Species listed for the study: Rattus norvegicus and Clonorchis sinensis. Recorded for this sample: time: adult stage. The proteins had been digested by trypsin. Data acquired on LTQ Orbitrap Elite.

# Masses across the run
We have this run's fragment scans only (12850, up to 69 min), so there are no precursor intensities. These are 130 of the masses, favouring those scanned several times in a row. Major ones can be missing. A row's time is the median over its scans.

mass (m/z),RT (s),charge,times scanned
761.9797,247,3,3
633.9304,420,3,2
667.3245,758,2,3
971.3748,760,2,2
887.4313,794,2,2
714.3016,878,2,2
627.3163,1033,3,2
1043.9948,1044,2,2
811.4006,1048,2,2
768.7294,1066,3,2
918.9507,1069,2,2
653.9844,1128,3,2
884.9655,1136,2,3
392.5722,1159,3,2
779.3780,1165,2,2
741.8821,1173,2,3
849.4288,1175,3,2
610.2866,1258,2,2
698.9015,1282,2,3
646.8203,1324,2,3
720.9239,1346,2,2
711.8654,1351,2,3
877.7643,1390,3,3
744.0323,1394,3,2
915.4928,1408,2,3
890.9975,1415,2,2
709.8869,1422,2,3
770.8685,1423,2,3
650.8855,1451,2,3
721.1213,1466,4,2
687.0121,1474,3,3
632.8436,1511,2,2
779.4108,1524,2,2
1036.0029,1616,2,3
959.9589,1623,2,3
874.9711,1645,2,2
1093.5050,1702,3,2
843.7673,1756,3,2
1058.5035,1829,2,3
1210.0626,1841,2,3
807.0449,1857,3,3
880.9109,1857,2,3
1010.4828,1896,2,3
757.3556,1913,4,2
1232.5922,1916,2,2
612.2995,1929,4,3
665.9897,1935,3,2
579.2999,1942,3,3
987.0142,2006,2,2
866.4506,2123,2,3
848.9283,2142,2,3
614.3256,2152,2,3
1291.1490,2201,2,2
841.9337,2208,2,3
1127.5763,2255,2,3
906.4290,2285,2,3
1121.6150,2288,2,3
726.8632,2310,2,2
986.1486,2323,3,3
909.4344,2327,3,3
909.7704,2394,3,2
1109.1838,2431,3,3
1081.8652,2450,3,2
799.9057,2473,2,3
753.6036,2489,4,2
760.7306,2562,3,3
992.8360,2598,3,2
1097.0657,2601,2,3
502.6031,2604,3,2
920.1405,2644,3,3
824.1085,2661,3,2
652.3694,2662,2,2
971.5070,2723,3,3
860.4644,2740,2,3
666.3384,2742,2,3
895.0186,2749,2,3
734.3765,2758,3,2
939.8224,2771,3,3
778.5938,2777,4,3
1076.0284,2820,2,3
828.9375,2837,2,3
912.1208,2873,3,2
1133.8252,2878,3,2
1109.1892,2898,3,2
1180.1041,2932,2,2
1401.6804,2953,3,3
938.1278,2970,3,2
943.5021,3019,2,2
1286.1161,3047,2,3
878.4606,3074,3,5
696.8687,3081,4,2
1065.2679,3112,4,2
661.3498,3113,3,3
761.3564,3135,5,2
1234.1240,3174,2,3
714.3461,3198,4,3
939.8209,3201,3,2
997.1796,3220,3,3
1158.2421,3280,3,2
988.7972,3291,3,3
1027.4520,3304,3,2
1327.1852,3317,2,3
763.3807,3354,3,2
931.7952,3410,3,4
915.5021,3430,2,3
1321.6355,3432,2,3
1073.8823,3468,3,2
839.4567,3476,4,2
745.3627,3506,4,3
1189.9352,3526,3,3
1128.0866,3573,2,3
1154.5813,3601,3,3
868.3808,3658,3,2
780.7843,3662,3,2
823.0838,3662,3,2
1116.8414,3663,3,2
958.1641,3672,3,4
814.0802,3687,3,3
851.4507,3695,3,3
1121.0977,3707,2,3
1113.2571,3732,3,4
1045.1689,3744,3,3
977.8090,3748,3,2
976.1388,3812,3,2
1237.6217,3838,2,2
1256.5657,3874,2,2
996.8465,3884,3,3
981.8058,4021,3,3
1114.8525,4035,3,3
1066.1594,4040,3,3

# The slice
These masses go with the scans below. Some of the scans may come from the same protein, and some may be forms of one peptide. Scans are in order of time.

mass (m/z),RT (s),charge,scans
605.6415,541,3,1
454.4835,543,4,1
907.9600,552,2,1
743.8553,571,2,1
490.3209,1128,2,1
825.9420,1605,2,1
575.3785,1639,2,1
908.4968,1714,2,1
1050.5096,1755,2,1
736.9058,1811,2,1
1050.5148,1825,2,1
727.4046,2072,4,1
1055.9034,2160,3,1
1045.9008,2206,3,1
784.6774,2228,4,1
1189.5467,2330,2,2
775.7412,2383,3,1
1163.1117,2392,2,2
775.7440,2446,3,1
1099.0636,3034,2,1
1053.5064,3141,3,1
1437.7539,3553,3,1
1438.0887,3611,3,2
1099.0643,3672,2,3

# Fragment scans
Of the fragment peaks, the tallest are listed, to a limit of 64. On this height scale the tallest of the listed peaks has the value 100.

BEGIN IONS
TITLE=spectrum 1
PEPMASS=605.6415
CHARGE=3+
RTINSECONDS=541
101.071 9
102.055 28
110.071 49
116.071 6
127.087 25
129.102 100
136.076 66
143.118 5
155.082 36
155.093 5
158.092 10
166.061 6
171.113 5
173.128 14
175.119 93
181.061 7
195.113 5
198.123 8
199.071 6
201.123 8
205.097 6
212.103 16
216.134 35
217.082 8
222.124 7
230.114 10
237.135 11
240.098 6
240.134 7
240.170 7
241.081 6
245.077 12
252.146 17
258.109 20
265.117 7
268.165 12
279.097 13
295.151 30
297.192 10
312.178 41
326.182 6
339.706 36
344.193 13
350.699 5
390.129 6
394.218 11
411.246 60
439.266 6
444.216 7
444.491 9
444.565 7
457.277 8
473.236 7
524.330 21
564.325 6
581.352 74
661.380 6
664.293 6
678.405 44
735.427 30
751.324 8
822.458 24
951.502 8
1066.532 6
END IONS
Matches:
1. ISKQEYDESGPGIVHR, probability 0.99
Source protein: Actin-1 (CSKR_110907, A0A419PSM3)
Marked peaks:
  101.071 Q immonium
  102.055 E immonium
  110.071 H immonium
  127.087 int GP-CO
  136.076 Y immonium
  143.118 int GI-CO
  155.082 int GP
  158.092 y1-NH3
  171.113 int GI
  173.128 a2
  175.119 y1
  198.123 int SK-H2O
  199.071 int ES-H2O
  201.123 b2
  212.103 int GPG
  216.134 int SK
  217.082 int ES
  230.114 int QE-CO
  237.135 int VH
  240.098 int QE-H2O
  245.077 int DE
  258.109 int QE
  268.165 int PGI
  279.097 int YD
  295.151 y2-NH3
  312.178 y2
  326.182 int SKQ-H2O
  339.706 y6(2+)
  344.193 int SKQ
  394.218 y3-NH3
  411.246 y3
  439.266 b4-H2O
  457.277 b4
  473.236 int SKQE
  524.330 y4
  564.325 y5-NH3
  581.352 y5
  661.380 y6-NH3
  678.405 y6
  735.427 y7
  822.458 y8
  951.502 y9
  1066.532 y10

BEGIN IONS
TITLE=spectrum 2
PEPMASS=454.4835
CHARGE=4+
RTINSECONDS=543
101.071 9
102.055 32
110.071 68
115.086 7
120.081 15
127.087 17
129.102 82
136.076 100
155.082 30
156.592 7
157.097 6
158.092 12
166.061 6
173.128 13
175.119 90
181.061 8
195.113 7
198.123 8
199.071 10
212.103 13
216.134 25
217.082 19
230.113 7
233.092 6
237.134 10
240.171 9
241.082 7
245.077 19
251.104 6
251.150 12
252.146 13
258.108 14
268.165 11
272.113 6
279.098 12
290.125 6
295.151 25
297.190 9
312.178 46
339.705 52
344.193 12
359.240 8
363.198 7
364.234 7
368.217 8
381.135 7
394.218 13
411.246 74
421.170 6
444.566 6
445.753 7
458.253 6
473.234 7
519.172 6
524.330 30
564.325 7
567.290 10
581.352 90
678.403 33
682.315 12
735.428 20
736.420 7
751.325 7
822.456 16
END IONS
The same neutral mass as scan 1, at another charge and at about the same time. Shared peaks include that scan's y2, y3, y4, y5, y6, y6(2+), y7 and y8.
Matches:
1. ISKQEYDESGPGIVHR, probability 0.99
Source protein: Actin-1 (CSKR_110907, A0A419PSM3)
Marked peaks:
  101.071 Q immonium
  102.055 E immonium
  110.071 H immonium
  127.087 int GP-CO
  136.076 Y immonium
  155.082 int GP
  156.592 y2(2+)
  158.092 y1-NH3
  173.128 a2
  175.119 y1
  198.123 int SK-H2O
  199.071 int ES-H2O
  212.103 int GPG
  216.134 int SK
  217.082 int ES
  230.113 int QE-CO
  237.134 int VH
  245.077 int DE
  251.104 int YD-CO
  258.108 int QE
  268.165 int PGI
  279.098 int YD
  295.151 y2-NH3
  312.178 y2
  339.705 y6(2+)
  344.193 int SKQ
  368.217 y7(2+)
  394.218 y3-NH3
  411.246 y3
  421.170 int QEY
  473.234 int SKQE
  524.330 y4
  564.325 y5-NH3
  581.352 y5
  678.403 y6
  735.428 y7
  822.456 y8

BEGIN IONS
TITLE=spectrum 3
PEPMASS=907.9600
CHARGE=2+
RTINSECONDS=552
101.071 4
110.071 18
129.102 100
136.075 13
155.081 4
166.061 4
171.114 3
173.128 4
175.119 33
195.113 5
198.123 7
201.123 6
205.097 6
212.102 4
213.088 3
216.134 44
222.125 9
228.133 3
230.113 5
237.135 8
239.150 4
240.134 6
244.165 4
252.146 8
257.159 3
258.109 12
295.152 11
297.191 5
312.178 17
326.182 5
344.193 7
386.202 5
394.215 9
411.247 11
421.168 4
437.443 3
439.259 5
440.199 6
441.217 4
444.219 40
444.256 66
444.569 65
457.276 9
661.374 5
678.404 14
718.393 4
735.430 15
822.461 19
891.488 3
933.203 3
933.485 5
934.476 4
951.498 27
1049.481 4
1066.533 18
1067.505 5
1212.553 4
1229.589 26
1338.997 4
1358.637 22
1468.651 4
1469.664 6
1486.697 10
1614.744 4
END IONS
The same neutral mass as scan 2, in a different charge state and at about the same time. The peaks in common include scan 2's y1, y2, y3, y6, y7 and y8.
Matches:
1. ISKQEYDESGPGIVHR, probability 0.99
Source protein: Actin-1 (CSKR_110907, A0A419PSM3)
Marked peaks:
  101.071 Q immonium
  110.071 H immonium
  136.075 Y immonium
  155.081 int GP
  171.114 int GI
  173.128 a2
  175.119 y1
  198.123 int SK-H2O
  201.123 b2
  212.102 int GPG
  216.134 int SK
  230.113 int QE-CO
  237.135 int VH
  257.159 int KQ
  258.109 int QE
  295.152 y2-NH3
  312.178 y2
  326.182 int SKQ-H2O
  344.193 int SKQ
  386.202 int KQE
  394.215 y3-NH3
  411.247 y3
  439.259 b4-H2O
  457.276 b4
  661.374 y6-NH3
  678.404 y6
  718.393 y7-NH3
  735.430 y7
  822.461 y8
  933.485 y9-H2O
  934.476 y9-NH3
  951.498 y9
  1066.533 y10
  1212.553 y11-NH3
  1229.589 y11
  1358.637 y12
  1469.664 y13-NH3
  1486.697 y13

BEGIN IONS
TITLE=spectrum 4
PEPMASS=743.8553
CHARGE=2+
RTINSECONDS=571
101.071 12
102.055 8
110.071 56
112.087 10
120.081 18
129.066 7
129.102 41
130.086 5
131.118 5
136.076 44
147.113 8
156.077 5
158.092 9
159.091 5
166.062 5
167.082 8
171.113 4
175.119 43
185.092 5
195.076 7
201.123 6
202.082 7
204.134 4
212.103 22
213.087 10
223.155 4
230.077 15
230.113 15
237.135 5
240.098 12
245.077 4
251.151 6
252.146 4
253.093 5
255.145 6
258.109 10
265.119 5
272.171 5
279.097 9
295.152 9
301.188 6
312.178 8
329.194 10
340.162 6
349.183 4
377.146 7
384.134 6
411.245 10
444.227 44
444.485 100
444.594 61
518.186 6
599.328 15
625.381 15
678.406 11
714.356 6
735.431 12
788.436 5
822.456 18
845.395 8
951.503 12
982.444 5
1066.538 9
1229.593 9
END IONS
Relative to scan 1, the neutral mass is about 328.21 Da lighter. Recurring here: scan 1's y1, y2, y3, y6, y7, y8, y9 and y10.
Matches:
1. QEYDESGPGIVHR, probability 0.99
Source protein: Actin-1 (CSKR_110907, A0A419PSM3)
Marked peaks:
  101.071 a1
  102.055 E immonium
  110.071 H immonium
  112.087 R-NH3 immonium
  136.076 Y immonium
  158.092 y1-NH3
  175.119 y1
  212.103 int GPG
  230.113 a2
  240.098 b2-H2O
  258.109 b2
  295.152 y2-NH3
  312.178 y2
  411.245 y3
  518.186 b4-H2O
  678.406 y6
  735.431 y7
  822.456 y8
  951.503 y9
  1066.538 y10
  1229.593 y11

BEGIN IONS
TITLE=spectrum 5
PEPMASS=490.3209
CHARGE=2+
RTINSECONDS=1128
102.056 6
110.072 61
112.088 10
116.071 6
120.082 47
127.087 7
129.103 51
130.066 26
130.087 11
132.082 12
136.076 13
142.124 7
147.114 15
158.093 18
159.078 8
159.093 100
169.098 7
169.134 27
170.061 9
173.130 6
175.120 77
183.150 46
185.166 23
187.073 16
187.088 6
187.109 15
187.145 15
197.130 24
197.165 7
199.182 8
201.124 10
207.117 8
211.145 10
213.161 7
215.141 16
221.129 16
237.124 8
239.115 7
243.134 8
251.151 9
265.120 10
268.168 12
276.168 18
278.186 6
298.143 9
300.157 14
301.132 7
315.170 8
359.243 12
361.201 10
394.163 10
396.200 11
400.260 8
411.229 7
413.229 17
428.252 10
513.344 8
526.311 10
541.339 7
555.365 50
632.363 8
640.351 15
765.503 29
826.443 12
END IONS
Matches:
1. ITPIPVALR, probability 0.95
Source protein: Glycine amidinotransferase (CLF_109091, H2KUH6)
Marked peaks:
  112.088 R-NH3 immonium
  158.093 y1-NH3
  175.120 y1
  187.145 a2
  197.130 b2-H2O
  215.141 b2
  268.168 int PVA
  278.186 y5(2+)
  359.243 y3
  555.365 y5
  765.503 y7

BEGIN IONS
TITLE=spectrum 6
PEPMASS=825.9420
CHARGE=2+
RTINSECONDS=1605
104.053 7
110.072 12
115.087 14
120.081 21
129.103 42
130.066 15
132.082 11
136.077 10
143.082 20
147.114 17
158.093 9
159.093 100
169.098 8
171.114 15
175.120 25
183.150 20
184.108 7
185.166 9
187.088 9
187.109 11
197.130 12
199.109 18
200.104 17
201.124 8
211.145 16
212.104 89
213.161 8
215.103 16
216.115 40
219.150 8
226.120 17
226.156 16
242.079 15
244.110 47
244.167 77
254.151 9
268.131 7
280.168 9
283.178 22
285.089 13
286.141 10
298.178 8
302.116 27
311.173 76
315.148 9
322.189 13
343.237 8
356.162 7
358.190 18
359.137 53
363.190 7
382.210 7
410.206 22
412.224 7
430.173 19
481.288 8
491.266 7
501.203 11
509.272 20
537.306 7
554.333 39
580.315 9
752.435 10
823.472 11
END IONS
Matches:
1. AAGWDVIDAPTPNVPK, probability 0.99
Source protein: Glycine amidinotransferase (CLF_109091, H2KUH6)
Marked peaks:
  115.087 a2
  129.103 y1-H2O
  143.082 b2
  147.114 y1
  159.093 W immonium
  200.104 b3
  226.156 y2-H2O
  244.167 y2
  311.173 int PNV
  315.148 int AGW
  343.237 y3
  359.137 int GWD
  410.206 int PTPN
  412.224 int TPNV
  430.173 int AGWD
  509.272 int PTPNV
  537.306 y5-NH3
  554.333 y5
  752.435 y7
  823.472 y8

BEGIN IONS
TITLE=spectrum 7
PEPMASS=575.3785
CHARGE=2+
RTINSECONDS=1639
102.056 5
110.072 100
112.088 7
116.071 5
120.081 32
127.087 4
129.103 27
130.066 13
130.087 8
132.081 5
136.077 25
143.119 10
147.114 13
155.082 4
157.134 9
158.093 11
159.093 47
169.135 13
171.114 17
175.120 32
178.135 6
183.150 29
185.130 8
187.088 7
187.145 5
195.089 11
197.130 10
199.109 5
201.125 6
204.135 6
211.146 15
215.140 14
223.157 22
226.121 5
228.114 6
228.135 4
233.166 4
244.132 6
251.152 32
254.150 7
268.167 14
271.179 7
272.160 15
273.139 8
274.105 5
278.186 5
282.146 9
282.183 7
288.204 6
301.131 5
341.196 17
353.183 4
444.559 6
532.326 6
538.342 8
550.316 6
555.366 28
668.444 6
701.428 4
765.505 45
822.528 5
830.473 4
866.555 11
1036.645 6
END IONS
Against scan 5, this peptide measures about 170.12 Da heavier. Shared peaks include that scan's y1, y5, y5(2+) and y7.
Matches:
1. IGITPIPVALR, probability 0.99
Source protein: Glycine amidinotransferase (CLF_109091, H2KUH6)
Marked peaks:
  112.088 R-NH3 immonium
  143.119 a2
  158.093 y1-NH3
  171.114 b2
  175.120 y1
  254.150 int GIT-H2O
  268.167 int PVA
  271.179 y2-NH3
  272.160 int GIT
  278.186 y5(2+)
  288.204 y2
  538.342 y5-NH3
  555.366 y5
  668.444 y6
  765.505 y7
  866.555 y8
  1036.645 y10

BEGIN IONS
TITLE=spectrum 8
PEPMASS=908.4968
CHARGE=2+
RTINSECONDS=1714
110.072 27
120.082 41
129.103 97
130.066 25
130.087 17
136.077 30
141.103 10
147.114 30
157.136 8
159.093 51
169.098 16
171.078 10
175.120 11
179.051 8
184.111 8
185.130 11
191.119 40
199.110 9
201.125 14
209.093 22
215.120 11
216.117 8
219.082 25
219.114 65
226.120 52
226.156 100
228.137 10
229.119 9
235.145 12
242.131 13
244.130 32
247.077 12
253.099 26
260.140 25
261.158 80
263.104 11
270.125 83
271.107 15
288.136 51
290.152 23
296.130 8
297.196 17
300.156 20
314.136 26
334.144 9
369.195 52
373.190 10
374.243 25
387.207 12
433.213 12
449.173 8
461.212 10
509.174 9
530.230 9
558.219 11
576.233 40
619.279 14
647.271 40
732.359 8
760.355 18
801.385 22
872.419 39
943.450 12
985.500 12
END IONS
Matches:
1. WTVAPKPTDFDAIINK, probability 0.90
Source protein: Glycine amidinotransferase (CLF_109091, H2KUH6)
Marked peaks:
  120.082 F immonium
  129.103 y1-H2O
  130.087 y1-NH3
  147.114 y1
  159.093 W immonium
  244.130 y2-NH3
  260.140 a2
  261.158 y2
  270.125 b2-H2O
  288.136 b2
  297.196 int APK
  300.156 int DAI
  314.136 int PTD
  334.144 int FDA
  369.195 b3-H2O
  374.243 y3
  387.207 b3
  449.173 int DFDA
  576.233 int PTDFD
  647.271 int PTDFDA

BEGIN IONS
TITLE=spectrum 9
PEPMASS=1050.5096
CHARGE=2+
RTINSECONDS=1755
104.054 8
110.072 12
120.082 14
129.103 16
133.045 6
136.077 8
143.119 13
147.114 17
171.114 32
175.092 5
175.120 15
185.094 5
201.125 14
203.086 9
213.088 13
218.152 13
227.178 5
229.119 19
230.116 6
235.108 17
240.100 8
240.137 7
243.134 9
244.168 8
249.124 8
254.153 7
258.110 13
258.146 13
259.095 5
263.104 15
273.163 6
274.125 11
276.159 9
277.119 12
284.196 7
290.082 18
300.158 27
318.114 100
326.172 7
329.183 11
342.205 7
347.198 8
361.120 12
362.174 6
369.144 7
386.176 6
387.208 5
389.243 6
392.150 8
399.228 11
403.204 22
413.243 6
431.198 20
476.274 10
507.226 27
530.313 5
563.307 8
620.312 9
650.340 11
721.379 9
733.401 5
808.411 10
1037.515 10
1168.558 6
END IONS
Matches:
1. VALDFEQEMGTASASSSLEK, probability 0.99
Source protein: Actin-1 (CSKR_110907, A0A419PSM3)
Marked peaks:
  104.054 M immonium
  120.082 F immonium
  129.103 y1-H2O
  143.119 a2
  147.114 y1
  171.114 b2
  230.116 int GTA
  258.146 y2-H2O
  276.159 y2
  284.196 b3
  300.158 int ALD
  318.114 int EMG
  389.243 y3
  392.150 int DFE
  399.228 b4
  476.274 y4
  563.307 y5
  650.340 y6
  721.379 y7
  808.411 y8
  1037.515 y11
  1168.558 y12

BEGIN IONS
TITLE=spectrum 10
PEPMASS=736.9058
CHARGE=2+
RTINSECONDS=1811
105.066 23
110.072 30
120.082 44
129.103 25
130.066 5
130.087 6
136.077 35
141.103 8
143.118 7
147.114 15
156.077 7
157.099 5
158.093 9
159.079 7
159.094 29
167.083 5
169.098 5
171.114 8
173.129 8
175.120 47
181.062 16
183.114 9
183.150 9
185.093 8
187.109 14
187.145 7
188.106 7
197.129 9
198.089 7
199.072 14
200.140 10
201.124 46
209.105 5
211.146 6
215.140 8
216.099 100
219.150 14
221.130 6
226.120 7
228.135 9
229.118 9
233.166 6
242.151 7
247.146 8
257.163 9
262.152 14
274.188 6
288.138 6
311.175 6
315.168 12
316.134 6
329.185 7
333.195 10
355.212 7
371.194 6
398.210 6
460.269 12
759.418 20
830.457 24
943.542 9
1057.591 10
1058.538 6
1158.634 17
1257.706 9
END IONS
Matches:
1. SQVTNLAGIEWVR, probability 0.99
Source protein: Glycine amidinotransferase (CLF_109091, H2KUH6)
Marked peaks:
  158.093 y1-NH3
  159.094 W immonium
  175.120 y1
  188.106 a2
  198.089 b2-H2O
  199.072 b2-NH3
  216.099 b2
  242.151 int LAG
  257.163 y2-NH3
  274.188 y2
  311.175 int QVT-H2O
  315.168 b3
  329.185 int QVT
  371.194 int AGIE
  398.210 b4-H2O
  460.269 y3
  759.418 y6
  830.457 y7
  943.542 y8
  1057.591 y9
  1158.634 y10
  1257.706 y11

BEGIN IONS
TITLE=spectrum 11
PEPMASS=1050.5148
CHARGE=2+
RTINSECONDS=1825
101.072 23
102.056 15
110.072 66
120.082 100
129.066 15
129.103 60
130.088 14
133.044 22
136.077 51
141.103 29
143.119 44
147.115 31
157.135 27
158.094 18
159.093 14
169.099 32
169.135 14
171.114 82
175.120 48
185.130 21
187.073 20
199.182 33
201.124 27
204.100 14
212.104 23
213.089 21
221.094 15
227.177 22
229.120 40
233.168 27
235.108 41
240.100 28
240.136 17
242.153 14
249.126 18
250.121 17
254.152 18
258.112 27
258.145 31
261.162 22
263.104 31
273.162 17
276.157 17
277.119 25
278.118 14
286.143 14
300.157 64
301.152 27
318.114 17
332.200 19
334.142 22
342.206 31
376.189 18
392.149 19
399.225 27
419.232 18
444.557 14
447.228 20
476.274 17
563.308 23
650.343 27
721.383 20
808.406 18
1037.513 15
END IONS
Same precursor as scan 9. Shared peaks include scan 9's y1, y2, y4, y5, y6, y7, y8 and y11.
Matches:
1. VALDFEQEMGTASASSSLEK, probability 0.99
Source protein: Actin-1 (CSKR_110907, A0A419PSM3)
Marked peaks:
  101.072 Q immonium
  102.056 E immonium
  120.082 F immonium
  129.103 y1-H2O
  130.088 y1-NH3
  143.119 a2
  147.115 y1
  171.114 b2
  258.145 y2-H2O
  276.157 y2
  300.157 int ALD
  318.114 int EMG
  376.189 int LDF
  392.149 int DFE
  399.225 b4
  447.228 int ALDF
  476.274 y4
  563.308 y5
  650.343 y6
  721.383 y7
  808.406 y8
  1037.513 y11

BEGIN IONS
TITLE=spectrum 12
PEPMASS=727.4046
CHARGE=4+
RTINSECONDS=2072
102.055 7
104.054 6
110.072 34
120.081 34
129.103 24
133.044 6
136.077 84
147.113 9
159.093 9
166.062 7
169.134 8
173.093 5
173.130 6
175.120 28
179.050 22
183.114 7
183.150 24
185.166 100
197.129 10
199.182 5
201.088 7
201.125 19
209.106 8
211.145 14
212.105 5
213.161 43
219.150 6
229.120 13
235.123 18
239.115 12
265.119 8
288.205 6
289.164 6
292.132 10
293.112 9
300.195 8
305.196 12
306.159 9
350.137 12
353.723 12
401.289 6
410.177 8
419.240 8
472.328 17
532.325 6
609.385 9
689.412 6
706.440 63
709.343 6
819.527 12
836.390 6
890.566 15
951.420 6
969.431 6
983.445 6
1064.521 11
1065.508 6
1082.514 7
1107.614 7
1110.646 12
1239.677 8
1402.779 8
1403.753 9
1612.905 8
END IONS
Matches:
1. IVLDSGDGVTHTVPIYEGYALPHAILR, probability 0.90
Source protein: Actin-1 (CSKR_110907, A0A419PSM3)
Marked peaks:
  102.055 E immonium
  110.072 H immonium
  136.077 Y immonium
  169.134 int VP-CO
  173.130 int VT-CO
  175.120 y1
  183.114 int VT-H2O
  183.150 int PI-CO
  185.166 a2
  197.129 int VP
  201.125 int VT
  209.106 int HA
  211.145 int PI
  213.161 b2
  229.120 int LD
  239.115 int TH
  288.205 y2
  292.132 int GYA
  305.196 y5(2+)
  306.159 int PHA
  350.137 int YEG
  353.723 y6(2+)
  401.289 y3
  419.240 int ALPH
  472.328 y4
  532.325 int PHAIL
  609.385 y5
  689.412 y6-NH3
  706.440 y6
  819.527 y7
  890.566 y8
  1110.646 y10
  1239.677 y11
  1402.779 y12
  1612.905 y14

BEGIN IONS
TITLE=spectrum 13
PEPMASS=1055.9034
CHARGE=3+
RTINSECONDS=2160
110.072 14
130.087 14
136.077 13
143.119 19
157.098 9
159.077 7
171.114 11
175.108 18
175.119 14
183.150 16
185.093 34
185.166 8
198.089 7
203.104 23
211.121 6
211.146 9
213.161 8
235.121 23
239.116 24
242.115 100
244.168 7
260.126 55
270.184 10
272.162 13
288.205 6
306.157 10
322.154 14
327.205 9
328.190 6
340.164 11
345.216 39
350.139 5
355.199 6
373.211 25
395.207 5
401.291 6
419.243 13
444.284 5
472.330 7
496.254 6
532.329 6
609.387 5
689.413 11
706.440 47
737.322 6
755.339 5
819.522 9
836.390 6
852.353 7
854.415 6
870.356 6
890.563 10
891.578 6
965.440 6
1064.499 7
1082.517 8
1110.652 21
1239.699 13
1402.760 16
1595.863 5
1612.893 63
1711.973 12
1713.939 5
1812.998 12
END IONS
Compared with scan 12, the neutral mass is about 259.10 Da heavier. Recurring here: that scan's y5, y6, y7, y8, y10, y11, y12 and y14.
Matches:
1. TTGIVLDSGDGVTHTVPIYEGYALPHAILR, probability 0.99
Source protein: Actin-1 (CSKR_110907, A0A419PSM3)
Marked peaks:
  110.072 H immonium
  136.077 Y immonium
  143.119 int GI-CO
  157.098 int GV
  159.077 int TG
  171.114 int GI
  175.108 a2
  175.119 y1
  183.150 int PI-CO
  185.093 b2-H2O
  185.166 int IV-CO
  203.104 b2
  211.121 int TH-CO
  211.146 int PI
  213.161 int IV
  235.121 int PH
  239.116 int TH
  242.115 b3-H2O
  260.126 b3
  270.184 int GIV
  272.162 int TGI
  288.205 y2
  306.157 int PHA
  322.154 int THT-H2O
  328.190 int VLD
  340.164 int THT
  345.216 y6-NH3(2+)
  350.139 int YEG
  355.199 b4-H2O
  373.211 b4
  395.207 int GVTH
  401.291 y3
  419.243 int ALPH
  472.330 y4
  532.329 int PHAIL
  609.387 y5
  689.413 y6-NH3
  706.440 y6
  819.522 y7
  890.563 y8
  1110.652 y10
  1239.699 y11
  1402.760 y12
  1595.863 y14-NH3
  1612.893 y14
  1711.973 y15
  1812.998 y16

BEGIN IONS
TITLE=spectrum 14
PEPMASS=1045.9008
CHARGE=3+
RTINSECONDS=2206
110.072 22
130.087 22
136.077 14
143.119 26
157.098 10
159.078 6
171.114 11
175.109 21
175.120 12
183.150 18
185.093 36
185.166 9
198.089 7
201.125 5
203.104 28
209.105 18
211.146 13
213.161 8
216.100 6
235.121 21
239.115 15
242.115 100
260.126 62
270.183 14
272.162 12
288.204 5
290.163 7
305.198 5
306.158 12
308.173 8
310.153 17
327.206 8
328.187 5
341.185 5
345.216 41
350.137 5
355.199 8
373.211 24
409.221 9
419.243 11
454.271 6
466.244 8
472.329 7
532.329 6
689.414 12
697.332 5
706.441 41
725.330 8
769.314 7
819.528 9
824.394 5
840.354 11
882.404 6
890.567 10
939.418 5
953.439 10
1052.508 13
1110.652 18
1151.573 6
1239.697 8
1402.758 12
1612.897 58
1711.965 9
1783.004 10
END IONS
Matches:
1. TTGIVLDSGDGVTHAVPIYEGYALPHAILR, probability 0.99
Source protein: a variant or close relative of Actin-1 (CSKR_110907, A0A419PSM3)
Marked peaks:
  110.072 H immonium
  136.077 Y immonium
  143.119 int GI-CO
  157.098 int GV
  159.078 int TG
  171.114 int GI
  175.109 a2
  175.120 y1
  183.150 int PI-CO
  185.093 b2-H2O
  185.166 int IV-CO
  201.125 int VT
  203.104 b2
  209.105 int HA
  211.146 int PI
  213.161 int IV
  235.121 int PH
  239.115 int TH
  242.115 b3-H2O
  260.126 b3
  270.183 int GIV
  272.162 int TGI
  288.204 y2
  305.198 y5(2+)
  306.158 int PHA
  308.173 int HAV
  310.153 int THA
  328.187 int VLD
  345.216 a4
  350.137 int YEG
  355.199 b4-H2O
  373.211 b4
  409.221 int VTHA
  419.243 int ALPH
  454.271 b5-H2O
  472.329 y4
  532.329 int PHAIL
  689.414 y6-NH3
  706.441 y6
  819.528 y7
  890.567 y8
  1110.652 y10
  1239.697 y11
  1402.758 y12
  1612.897 y14
  1711.965 y15
  1783.004 y16

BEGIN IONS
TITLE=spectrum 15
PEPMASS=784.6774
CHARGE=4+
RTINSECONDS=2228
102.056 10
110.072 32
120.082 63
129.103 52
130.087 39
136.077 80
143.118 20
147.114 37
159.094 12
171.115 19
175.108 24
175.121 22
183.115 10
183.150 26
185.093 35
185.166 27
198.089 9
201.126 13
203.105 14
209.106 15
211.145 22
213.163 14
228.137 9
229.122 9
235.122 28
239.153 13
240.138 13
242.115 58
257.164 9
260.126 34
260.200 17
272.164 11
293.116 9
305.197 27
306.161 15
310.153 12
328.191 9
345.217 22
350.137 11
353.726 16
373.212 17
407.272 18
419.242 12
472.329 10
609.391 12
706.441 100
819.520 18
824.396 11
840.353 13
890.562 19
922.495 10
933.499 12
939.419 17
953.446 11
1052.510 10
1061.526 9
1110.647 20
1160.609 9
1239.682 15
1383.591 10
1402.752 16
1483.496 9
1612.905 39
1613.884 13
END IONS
Same neutral mass as scan 14, at another charge and at about the same time. Shared peaks include scan 14's y5(2+), y6, y7, y8, y10, y11, y12 and y14.
Matches:
1. TTGIVLDSGDGVTHAVPIYEGYALPHAILR, probability 0.90
Source protein: a variant or close relative of Actin-1 (CSKR_110907, A0A419PSM3)
Marked peaks:
  102.056 E immonium
  110.072 H immonium
  136.077 Y immonium
  143.118 int GI-CO
  171.115 int GI
  175.108 a2
  175.121 y1
  183.115 int VT-H2O
  183.150 int PI-CO
  185.093 b2-H2O
  185.166 int IV-CO
  201.126 int VT
  203.105 b2
  209.106 int HA
  211.145 int PI
  213.163 int IV
  229.122 int LD
  235.122 int PH
  242.115 b3-H2O
  260.126 b3
  272.164 int TGI
  293.116 int YE
  305.197 y5(2+)
  306.161 int PHA
  310.153 int THA
  328.191 int VLD
  345.217 y6-NH3(2+)
  350.137 int YEG
  353.726 y6(2+)
  373.212 b4
  419.242 int ALPH
  472.329 y4
  609.391 y5
  706.441 y6
  819.520 y7
  890.562 y8
  1110.647 y10
  1239.682 y11
  1402.752 y12
  1612.905 y14

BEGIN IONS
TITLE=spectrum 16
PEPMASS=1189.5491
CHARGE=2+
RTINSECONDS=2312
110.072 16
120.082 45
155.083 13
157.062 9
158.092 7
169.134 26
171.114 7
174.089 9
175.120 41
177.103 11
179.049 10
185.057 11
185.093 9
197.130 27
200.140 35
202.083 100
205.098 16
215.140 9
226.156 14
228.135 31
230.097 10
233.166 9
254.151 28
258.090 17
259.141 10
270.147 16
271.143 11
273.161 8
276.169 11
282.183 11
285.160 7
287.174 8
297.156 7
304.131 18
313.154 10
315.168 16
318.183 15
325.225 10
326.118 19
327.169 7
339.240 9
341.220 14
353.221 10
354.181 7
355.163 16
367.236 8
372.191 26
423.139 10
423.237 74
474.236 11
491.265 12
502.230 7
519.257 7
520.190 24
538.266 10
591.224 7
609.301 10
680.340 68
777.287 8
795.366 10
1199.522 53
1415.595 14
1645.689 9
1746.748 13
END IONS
Matches:
1. SNIGFITTESEPC[Carbamidomethyl]FDAADFTR, probability 0.99
Source protein: Glycine amidinotransferase (CLF_109091, H2KUH6)
Marked peaks:
  120.082 F immonium
  158.092 y1-NH3
  171.114 int IG
  174.089 a2
  175.120 y1
  177.103 int GF-CO
  185.057 b2-NH3
  197.130 int IT-H2O
  200.140 int NI-CO
  202.083 b2
  205.098 int GF
  215.140 int IT
  228.135 int NI
  230.097 int PC[Carbamidomethyl]-CO
  258.090 int PC[Carbamidomethyl]
  259.141 y2-NH3
  276.169 y2
  285.160 int NIG
  287.174 a3
  297.156 b3-H2O
  315.168 b3
  318.183 int IGF
  354.181 b4-H2O
  355.163 b4-NH3
  372.191 b4
  423.139 int C[Carbamidomethyl]FD
  423.237 y3
  491.265 a5
  502.230 b5-NH3
  519.257 b5
  520.190 int PC[Carbamidomethyl]FD
  538.266 y4
  591.224 int PC[Carbamidomethyl]FDA
  609.301 y5
  680.340 y6
  795.366 y7
  1199.522 y10
  1415.595 y12
  1645.689 y14
  1746.748 y15

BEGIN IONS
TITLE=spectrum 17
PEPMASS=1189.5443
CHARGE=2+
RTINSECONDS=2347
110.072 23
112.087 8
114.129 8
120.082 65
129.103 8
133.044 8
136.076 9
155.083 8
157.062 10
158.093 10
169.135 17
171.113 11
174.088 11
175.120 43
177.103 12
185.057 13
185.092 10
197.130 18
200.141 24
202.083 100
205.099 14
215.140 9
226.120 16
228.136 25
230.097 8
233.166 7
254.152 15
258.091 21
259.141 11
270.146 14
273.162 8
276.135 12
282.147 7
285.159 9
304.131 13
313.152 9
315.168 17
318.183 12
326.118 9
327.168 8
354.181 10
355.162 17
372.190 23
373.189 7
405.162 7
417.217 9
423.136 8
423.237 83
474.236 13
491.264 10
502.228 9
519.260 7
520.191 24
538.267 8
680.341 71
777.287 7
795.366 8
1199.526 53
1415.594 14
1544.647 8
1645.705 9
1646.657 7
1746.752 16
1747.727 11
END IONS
Same precursor as scan 16. The peaks in common include scan 16's y3, y4, y6, y7, y10, y12, y14 and y15.
Matches:
1. SNIGFITTESEPC[Carbamidomethyl]FDAADFTR, probability 0.99
Source protein: Glycine amidinotransferase (CLF_109091, H2KUH6)
Marked peaks:
  112.087 R-NH3 immonium
  120.082 F immonium
  133.044 C(cam) immonium
  158.093 y1-NH3
  171.113 int IG
  174.088 a2
  175.120 y1
  177.103 int GF-CO
  185.057 b2-NH3
  197.130 int IT-H2O
  200.141 int NI-CO
  202.083 b2
  205.099 int GF
  215.140 int IT
  228.136 int NI
  230.097 int PC[Carbamidomethyl]-CO
  258.091 int PC[Carbamidomethyl]
  259.141 y2-NH3
  285.159 int NIG
  315.168 b3
  318.183 int IGF
  354.181 b4-H2O
  355.162 b4-NH3
  372.190 b4
  405.162 int PC[Carbamidomethyl]F
  423.136 int C[Carbamidomethyl]FD
  423.237 y3
  491.264 a5
  502.228 b5-NH3
  519.260 b5
  520.191 int PC[Carbamidomethyl]FD
  538.267 y4
  680.341 y6
  795.366 y7
  1199.526 y10
  1415.594 y12
  1544.647 y13
  1645.705 y14
  1746.752 y15

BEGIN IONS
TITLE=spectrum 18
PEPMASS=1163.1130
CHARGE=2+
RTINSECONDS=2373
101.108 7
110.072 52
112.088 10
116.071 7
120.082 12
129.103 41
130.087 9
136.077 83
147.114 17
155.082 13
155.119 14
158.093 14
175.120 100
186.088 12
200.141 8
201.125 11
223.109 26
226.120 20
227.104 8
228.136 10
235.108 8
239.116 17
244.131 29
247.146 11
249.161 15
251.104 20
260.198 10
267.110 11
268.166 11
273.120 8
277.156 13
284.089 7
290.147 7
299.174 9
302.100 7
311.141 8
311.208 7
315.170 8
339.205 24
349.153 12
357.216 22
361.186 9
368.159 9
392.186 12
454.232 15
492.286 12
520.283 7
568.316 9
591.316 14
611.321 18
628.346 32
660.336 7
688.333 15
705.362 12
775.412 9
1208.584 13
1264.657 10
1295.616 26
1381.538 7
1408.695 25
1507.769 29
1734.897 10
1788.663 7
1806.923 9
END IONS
Matches:
1. KDLYANIVLSGGSTMFPGIADR, probability 0.99
Source protein: a variant or close relative of Actin-1 (CSKR_110907, A0A419PSM3)
Marked peaks:
  101.108 a1
  112.088 R-NH3 immonium
  120.082 F immonium
  136.077 Y immonium
  155.082 int PG
  158.093 y1-NH3
  175.120 y1
  186.088 int AN
  200.141 int NI-CO
  201.125 int LS
  226.120 b2-H2O
  227.104 b2-NH3
  228.136 int NI
  235.108 int YA
  244.131 b2
  249.161 int LY-CO
  268.166 int PGI
  273.120 y2-NH3
  277.156 int LY
  290.147 y2
  299.174 int ANI
  315.170 int LSGG
  339.205 b3-H2O
  349.153 int YAN
  357.216 b3
  361.186 y3
  392.186 int DLY
  454.232 int PGIAD
  492.286 a4
  520.283 b4
  591.316 b5
  611.321 y6-NH3
  628.346 y6
  688.333 b6-NH3
  705.362 b6
  775.412 y7
  1208.584 y12
  1295.616 y13
  1408.695 y14
  1507.769 y15
  1734.897 y17

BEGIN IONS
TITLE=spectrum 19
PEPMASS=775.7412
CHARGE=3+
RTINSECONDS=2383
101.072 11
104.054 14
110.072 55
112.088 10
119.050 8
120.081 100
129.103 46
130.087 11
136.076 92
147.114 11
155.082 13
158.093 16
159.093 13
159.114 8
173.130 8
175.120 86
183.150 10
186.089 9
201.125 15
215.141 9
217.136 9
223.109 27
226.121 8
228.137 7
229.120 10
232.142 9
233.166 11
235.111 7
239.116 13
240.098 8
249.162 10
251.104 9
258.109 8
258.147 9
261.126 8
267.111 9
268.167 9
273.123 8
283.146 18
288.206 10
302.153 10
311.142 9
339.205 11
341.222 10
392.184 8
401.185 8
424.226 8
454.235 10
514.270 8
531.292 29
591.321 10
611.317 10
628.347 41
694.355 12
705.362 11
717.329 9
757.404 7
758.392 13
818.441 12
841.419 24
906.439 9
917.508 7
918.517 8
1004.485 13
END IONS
The same neutral mass as scan 18, in a different charge state and at about the same time. Recurring here: scan 18's b5, b6, y1 and y6.
Matches:
1. KDLYANIVLSGGSTMFPGIADR, probability 0.90
Source protein: a variant or close relative of Actin-1 (CSKR_110907, A0A419PSM3)
Marked peaks:
  104.054 M immonium
  112.088 R-NH3 immonium
  120.081 F immonium
  136.076 Y immonium
  155.082 int PG
  158.093 y1-NH3
  173.130 int LS-CO
  175.120 y1
  186.089 int AN
  201.125 int LS
  226.121 b2-H2O
  228.137 int NI
  229.120 y4-NH3(2+)
  235.111 int YA
  258.147 int LSG
  268.167 int PGI
  273.123 y2-NH3
  302.153 int FPG
  339.205 b3-H2O
  392.184 int DLY
  454.235 int PGIAD
  514.270 y5-NH3
  531.292 y5
  591.321 b5
  611.317 y6-NH3
  628.347 y6
  705.362 b6
  757.404 y7-H2O
  758.392 y7-NH3
  818.441 b7
  906.439 y8
  917.508 b8
  918.517 b8 iso1

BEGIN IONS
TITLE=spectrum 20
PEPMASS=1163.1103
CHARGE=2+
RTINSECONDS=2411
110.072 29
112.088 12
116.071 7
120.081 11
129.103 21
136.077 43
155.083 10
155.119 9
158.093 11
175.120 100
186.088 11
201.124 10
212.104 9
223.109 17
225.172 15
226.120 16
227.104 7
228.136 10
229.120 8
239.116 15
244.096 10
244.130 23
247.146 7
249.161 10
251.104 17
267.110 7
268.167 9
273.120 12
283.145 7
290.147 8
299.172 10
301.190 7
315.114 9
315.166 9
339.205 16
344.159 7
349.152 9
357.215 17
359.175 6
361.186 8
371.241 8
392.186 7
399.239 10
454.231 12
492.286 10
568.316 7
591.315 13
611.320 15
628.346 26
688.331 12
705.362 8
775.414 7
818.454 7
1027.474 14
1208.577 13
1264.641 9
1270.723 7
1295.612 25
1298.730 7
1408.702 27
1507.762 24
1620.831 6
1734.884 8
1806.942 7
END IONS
The same neutral mass as scan 19, at another charge and at about the same time. Recurring here: scan 19's b5, b6, b7, y1 and y6.
Matches:
1. KDLYANIVLSGGSTMFPGIADR, probability 0.99
Source protein: a variant or close relative of Actin-1 (CSKR_110907, A0A419PSM3)
Marked peaks:
  112.088 R-NH3 immonium
  120.081 F immonium
  136.077 Y immonium
  155.083 int PG
  158.093 y1-NH3
  175.120 y1
  186.088 int AN
  201.124 int LS
  226.120 b2-H2O
  227.104 b2-NH3
  228.136 int NI
  229.120 int DL
  244.130 b2
  268.167 int PGI
  273.120 y2-NH3
  290.147 y2
  299.172 int ANI
  315.166 int LSGG
  339.205 b3-H2O
  344.159 y3-NH3
  349.152 int YAN
  357.215 b3
  361.186 y3
  392.186 int DLY
  454.231 int PGIAD
  591.315 b5
  611.320 y6-NH3
  628.346 y6
  688.331 b6-NH3
  705.362 b6
  775.414 y7
  818.454 b7
  1208.577 y12
  1295.612 y13
  1408.702 y14
  1507.762 y15
  1620.831 y16
  1734.884 y17

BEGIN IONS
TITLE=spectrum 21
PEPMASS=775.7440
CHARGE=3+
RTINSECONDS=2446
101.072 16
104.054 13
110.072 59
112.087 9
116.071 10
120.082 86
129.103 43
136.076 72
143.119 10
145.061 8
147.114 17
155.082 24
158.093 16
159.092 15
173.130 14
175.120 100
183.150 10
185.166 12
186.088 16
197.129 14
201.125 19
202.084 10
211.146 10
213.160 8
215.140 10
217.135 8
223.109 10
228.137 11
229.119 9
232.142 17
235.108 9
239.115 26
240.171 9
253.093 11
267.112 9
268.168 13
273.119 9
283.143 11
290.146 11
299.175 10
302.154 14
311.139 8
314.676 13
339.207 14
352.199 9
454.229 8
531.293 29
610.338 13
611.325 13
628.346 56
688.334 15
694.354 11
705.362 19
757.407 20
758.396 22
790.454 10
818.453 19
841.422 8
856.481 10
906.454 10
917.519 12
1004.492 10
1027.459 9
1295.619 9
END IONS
The same neutral mass as scan 18, at another charge. Recurring here: scan 18's b6, y1, y2, y6 and y13.
Matches:
1. KDLYANIVLSGGSTMFPGIADR, probability 0.90
Source protein: a variant or close relative of Actin-1 (CSKR_110907, A0A419PSM3)
Marked peaks:
  104.054 M immonium
  112.087 R-NH3 immonium
  120.082 F immonium
  136.076 Y immonium
  145.061 int SG
  155.082 int PG
  158.093 y1-NH3
  173.130 int LS-CO
  175.120 y1
  185.166 int IV-CO
  186.088 int AN
  201.125 int LS
  202.084 int SGG
  213.160 int IV
  228.137 int NI
  229.119 int DL
  235.108 int YA
  268.168 int PGI
  273.119 y2-NH3
  290.146 y2
  299.175 int ANI
  302.154 int FPG
  314.676 y6(2+)
  339.207 b3-H2O
  531.293 y5
  610.338 y6-H2O
  611.325 y6-NH3
  628.346 y6
  688.334 b6-NH3
  705.362 b6
  757.407 y7-H2O
  758.396 y7-NH3
  790.454 a7
  818.453 b7
  906.454 y8
  917.519 b8
  1295.619 y13

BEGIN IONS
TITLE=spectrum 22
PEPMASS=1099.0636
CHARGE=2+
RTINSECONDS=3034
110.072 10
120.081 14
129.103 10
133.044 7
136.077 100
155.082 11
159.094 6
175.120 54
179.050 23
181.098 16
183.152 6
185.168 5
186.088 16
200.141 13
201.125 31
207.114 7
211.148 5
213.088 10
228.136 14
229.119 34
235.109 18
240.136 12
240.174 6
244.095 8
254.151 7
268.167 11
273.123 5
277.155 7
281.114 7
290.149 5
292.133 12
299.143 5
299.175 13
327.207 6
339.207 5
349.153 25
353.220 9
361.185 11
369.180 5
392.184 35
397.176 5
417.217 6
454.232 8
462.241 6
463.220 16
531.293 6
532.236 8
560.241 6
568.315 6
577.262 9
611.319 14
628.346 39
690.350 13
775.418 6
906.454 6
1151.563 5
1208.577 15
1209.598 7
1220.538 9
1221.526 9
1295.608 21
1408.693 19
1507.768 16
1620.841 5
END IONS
Relative to scan 19, the neutral mass is about 128.09 Da lighter. The peaks in common include that scan's y1, y5, y6 and y8. Moved by the same mass: that scan's b5 to 463.220 (b4 here), b6 to 577.262 (b5 here), b7 to 690.350 (b6 here).
Matches:
1. DLYANIVLSGGSTMFPGIADR, probability 0.99
Source protein: a variant or close relative of Actin-1 (CSKR_110907, A0A419PSM3)
Marked peaks:
  120.081 F immonium
  136.077 Y immonium
  155.082 int PG
  175.120 y1
  186.088 int AN
  200.141 int NI-CO
  201.125 a2
  207.114 int YA-CO
  228.136 int NI
  229.119 b2
  235.109 int YA
  268.167 int PGI
  273.123 y2-NH3
  277.155 int LY
  290.149 y2
  299.175 int ANI
  327.207 int NIV
  339.207 int PGIA
  349.153 int YAN
  361.185 y3
  392.184 b3
  454.232 int PGIAD
  462.241 int LYAN
  463.220 b4
  531.293 y5
  560.241 b5-NH3
  577.262 b5
  611.319 y6-NH3
  628.346 y6
  690.350 b6
  775.418 y7
  906.454 y8
  1151.563 y11
  1208.577 y12
  1295.608 y13
  1408.693 y14
  1507.768 y15
  1620.841 y16

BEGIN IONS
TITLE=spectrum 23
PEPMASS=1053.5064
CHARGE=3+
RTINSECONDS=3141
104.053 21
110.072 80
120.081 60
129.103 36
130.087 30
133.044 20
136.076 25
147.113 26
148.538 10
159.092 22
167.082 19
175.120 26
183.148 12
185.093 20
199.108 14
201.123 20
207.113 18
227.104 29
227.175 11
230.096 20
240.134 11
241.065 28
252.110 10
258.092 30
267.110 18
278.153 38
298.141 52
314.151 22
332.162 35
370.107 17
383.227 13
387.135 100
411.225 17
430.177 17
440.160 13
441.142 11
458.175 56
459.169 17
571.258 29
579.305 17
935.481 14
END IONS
Matches:
1. C[Carbamidomethyl]PEALFQPSFLGMESSGIHETTFNSIMK, probability 0.55
Marked peaks:
  104.053 M immonium
  110.072 H immonium
  120.081 F immonium
  129.103 y1-H2O
  130.087 y1-NH3
  133.044 a1
  147.113 y1
  167.082 int PS-H2O
  185.093 int PS
  199.108 int PE-CO
  201.123 int SI
  227.104 int PE
  230.096 a2
  258.092 b2
  267.110 int HE
  278.153 y2
  298.141 int PEA
  314.151 int PSF-H2O
  332.162 int PSF
  387.135 b3
  411.225 int PEAL
  430.177 a4
  440.160 b4-H2O
  458.175 b4
  571.258 b5

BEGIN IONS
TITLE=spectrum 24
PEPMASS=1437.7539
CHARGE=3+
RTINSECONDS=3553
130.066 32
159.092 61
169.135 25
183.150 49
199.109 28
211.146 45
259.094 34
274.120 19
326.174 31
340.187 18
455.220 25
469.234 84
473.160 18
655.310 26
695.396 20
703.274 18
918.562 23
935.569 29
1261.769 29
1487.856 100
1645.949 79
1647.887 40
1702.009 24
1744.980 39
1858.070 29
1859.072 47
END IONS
Matches:
1. TPVNSSSPVWSWNEWDPLEEIIVGTPEGAVVPRPLPEVK, probability 0.60
Source protein: Glycine amidinotransferase (CLF_109091, H2KUH6), if the peptide is right
Marked peaks:
  159.092 W immonium
  183.150 int PL-CO
  199.109 b2
  211.146 int PL
  259.094 int EE
  274.120 int WS
  326.174 int DPL
  340.187 int PLE
  469.234 int PLEE
  655.310 b7-H2O
  695.396 int PLEEII
  935.569 y8
  1261.769 y12
  1487.856 y14
  1645.949 y16
  1744.980 y17
  1858.070 y18
  1859.072 y18 iso1

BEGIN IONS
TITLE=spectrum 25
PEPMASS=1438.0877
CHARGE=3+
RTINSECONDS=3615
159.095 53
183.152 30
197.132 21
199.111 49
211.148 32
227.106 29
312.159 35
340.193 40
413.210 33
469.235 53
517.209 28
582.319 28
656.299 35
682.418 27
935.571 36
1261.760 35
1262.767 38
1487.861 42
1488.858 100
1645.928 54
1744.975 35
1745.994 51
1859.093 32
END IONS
Matches:
1. TPVN[Deamidated]SSSPVWSWNEWDPLEEIIVGTPEGAVVPRPLPEVK, probability 0.35
2. TPVNSSSPVWSWNEWDPLEEIIVGTPEGAVVPRPLPEVK as its M+1 isotope, probability 0.20
Source protein: Glycine amidinotransferase (CLF_109091, H2KUH6), if the peptide is right
Marked peaks under the best match:
  199.111 b2
  413.210 b4
  517.209 int SWNE
  582.319 int PLEEI
  656.299 b7-H2O
  682.418 y6
  935.571 y8
  1261.760 y12
  1262.767 y12 iso1
  1487.861 y14
  1645.928 y16
  1744.975 y17

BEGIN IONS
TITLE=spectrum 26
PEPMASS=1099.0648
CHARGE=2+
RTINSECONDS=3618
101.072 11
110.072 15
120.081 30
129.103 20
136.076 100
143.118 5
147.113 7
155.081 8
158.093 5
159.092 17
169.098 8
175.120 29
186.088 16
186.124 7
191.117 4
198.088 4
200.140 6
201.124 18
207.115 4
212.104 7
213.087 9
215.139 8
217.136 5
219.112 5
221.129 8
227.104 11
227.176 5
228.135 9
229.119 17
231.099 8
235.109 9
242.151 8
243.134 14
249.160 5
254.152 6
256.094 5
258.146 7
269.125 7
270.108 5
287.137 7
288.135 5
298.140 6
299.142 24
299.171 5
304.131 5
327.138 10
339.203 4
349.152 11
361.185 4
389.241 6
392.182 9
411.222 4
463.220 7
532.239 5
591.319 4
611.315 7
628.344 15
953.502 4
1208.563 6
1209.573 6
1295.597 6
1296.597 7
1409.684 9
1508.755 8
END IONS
The same precursor as scan 22, but 10 min later. The peaks in common include scan 22's b2, b3, b4, y1, y3, y6, y12 and y13.
Matches:
1. DLYANIVLSGGSTMFPGIADR, probability 0.90
Source protein: a variant or close relative of Actin-1 (CSKR_110907, A0A419PSM3)
Marked peaks:
  120.081 F immonium
  136.076 Y immonium
  158.093 y1-NH3
  175.120 y1
  201.124 a2
  229.119 b2
  242.151 int GIA
  258.146 int LSG
  299.171 int ANI
  339.203 int PGIA
  349.152 int YAN
  361.185 y3
  392.182 b3
  463.220 b4
  611.315 y6-NH3
  628.344 y6
  1208.563 y12
  1209.573 y12 iso1
  1295.597 y13
  1296.597 y13 iso1

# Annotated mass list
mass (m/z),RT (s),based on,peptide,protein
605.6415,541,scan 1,ISKQEYDESGPGIVHR,Actin-1 (A0A419PSM3)
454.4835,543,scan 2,ISKQEYDESGPGIVHR,Actin-1 (A0A419PSM3)
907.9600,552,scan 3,ISKQEYDESGPGIVHR,Actin-1 (A0A419PSM3)
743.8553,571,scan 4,QEYDESGPGIVHR,Actin-1 (A0A419PSM3)
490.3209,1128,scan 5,ITPIPVALR,Glycine amidinotransferase (H2KUH6)
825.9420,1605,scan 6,AAGWDVIDAPTPNVPK,Glycine amidinotransferase (H2KUH6)
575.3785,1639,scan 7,IGITPIPVALR,Glycine amidinotransferase (H2KUH6)
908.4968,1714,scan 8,WTVAPKPTDFDAIINK,Glycine amidinotransferase (H2KUH6)
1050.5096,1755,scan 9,VALDFEQEMGTASASSSLEK,Actin-1 (A0A419PSM3)
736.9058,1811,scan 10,SQVTNLAGIEWVR,Glycine amidinotransferase (H2KUH6)
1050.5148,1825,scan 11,VALDFEQEMGTASASSSLEK,Actin-1 (A0A419PSM3)
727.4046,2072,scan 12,IVLDSGDGVTHTVPIYEGYALPHAILR,Actin-1 (A0A419PSM3)
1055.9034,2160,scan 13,TTGIVLDSGDGVTHTVPIYEGYALPHAILR,Actin-1 (A0A419PSM3)
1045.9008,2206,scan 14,TTGIVLDSGDGVTHAVPIYEGYALPHAILR,a variant or close relative of Actin-1 (A0A419PSM3)
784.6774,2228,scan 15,TTGIVLDSGDGVTHAVPIYEGYALPHAILR,a variant or close relative of Actin-1 (A0A419PSM3)
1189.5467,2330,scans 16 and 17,SNIGFITTESEPC[Carbamidomethyl]FDAADFTR,Glycine amidinotransferase (H2KUH6)
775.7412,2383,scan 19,KDLYANIVLSGGSTMFPGIADR,a variant or close relative of Actin-1 (A0A419PSM3)
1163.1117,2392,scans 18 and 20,KDLYANIVLSGGSTMFPGIADR,a variant or close relative of Actin-1 (A0A419PSM3)
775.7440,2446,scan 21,KDLYANIVLSGGSTMFPGIADR,a variant or close relative of Actin-1 (A0A419PSM3)
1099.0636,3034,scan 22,DLYANIVLSGGSTMFPGIADR,a variant or close relative of Actin-1 (A0A419PSM3)
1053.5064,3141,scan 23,C[Carbamidomethyl]PEALFQPSFLGMESSGIHETTFNSIMK (uncertain),-
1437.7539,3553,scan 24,TPVNSSSPVWSWNEWDPLEEIIVGTPEGAVVPRPLPEVK (uncertain),"Glycine amidinotransferase (H2KUH6), if the peptide is right"
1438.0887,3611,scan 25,TPVN[Deamidated]SSSPVWSWNEWDPLEEIIVGTPEGAVVPRPLPEVK (only a guess),"Glycine amidinotransferase (H2KUH6), if the peptide is right"
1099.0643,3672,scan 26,DLYANIVLSGGSTMFPGIADR,a variant or close relative of Actin-1 (A0A419PSM3)

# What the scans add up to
- Scans 1, 2, 3, 4, 9, 11, 12, 13, 14, 15, 18, 19, 20, 21, 22 and 26: 8 peptides of Actin-1 (CSKR_110907, A0A419PSM3) or of its close relatives.
- Scans 5, 6, 7, 8, 10, 16 and 17: 6 peptides of Glycine amidinotransferase (CLF_109091, H2KUH6). These scans cover residues 193-208, 222-242, 252-264, 315-330 and 369-379 of its 413 residues. Scans 24 and 25 may belong here too.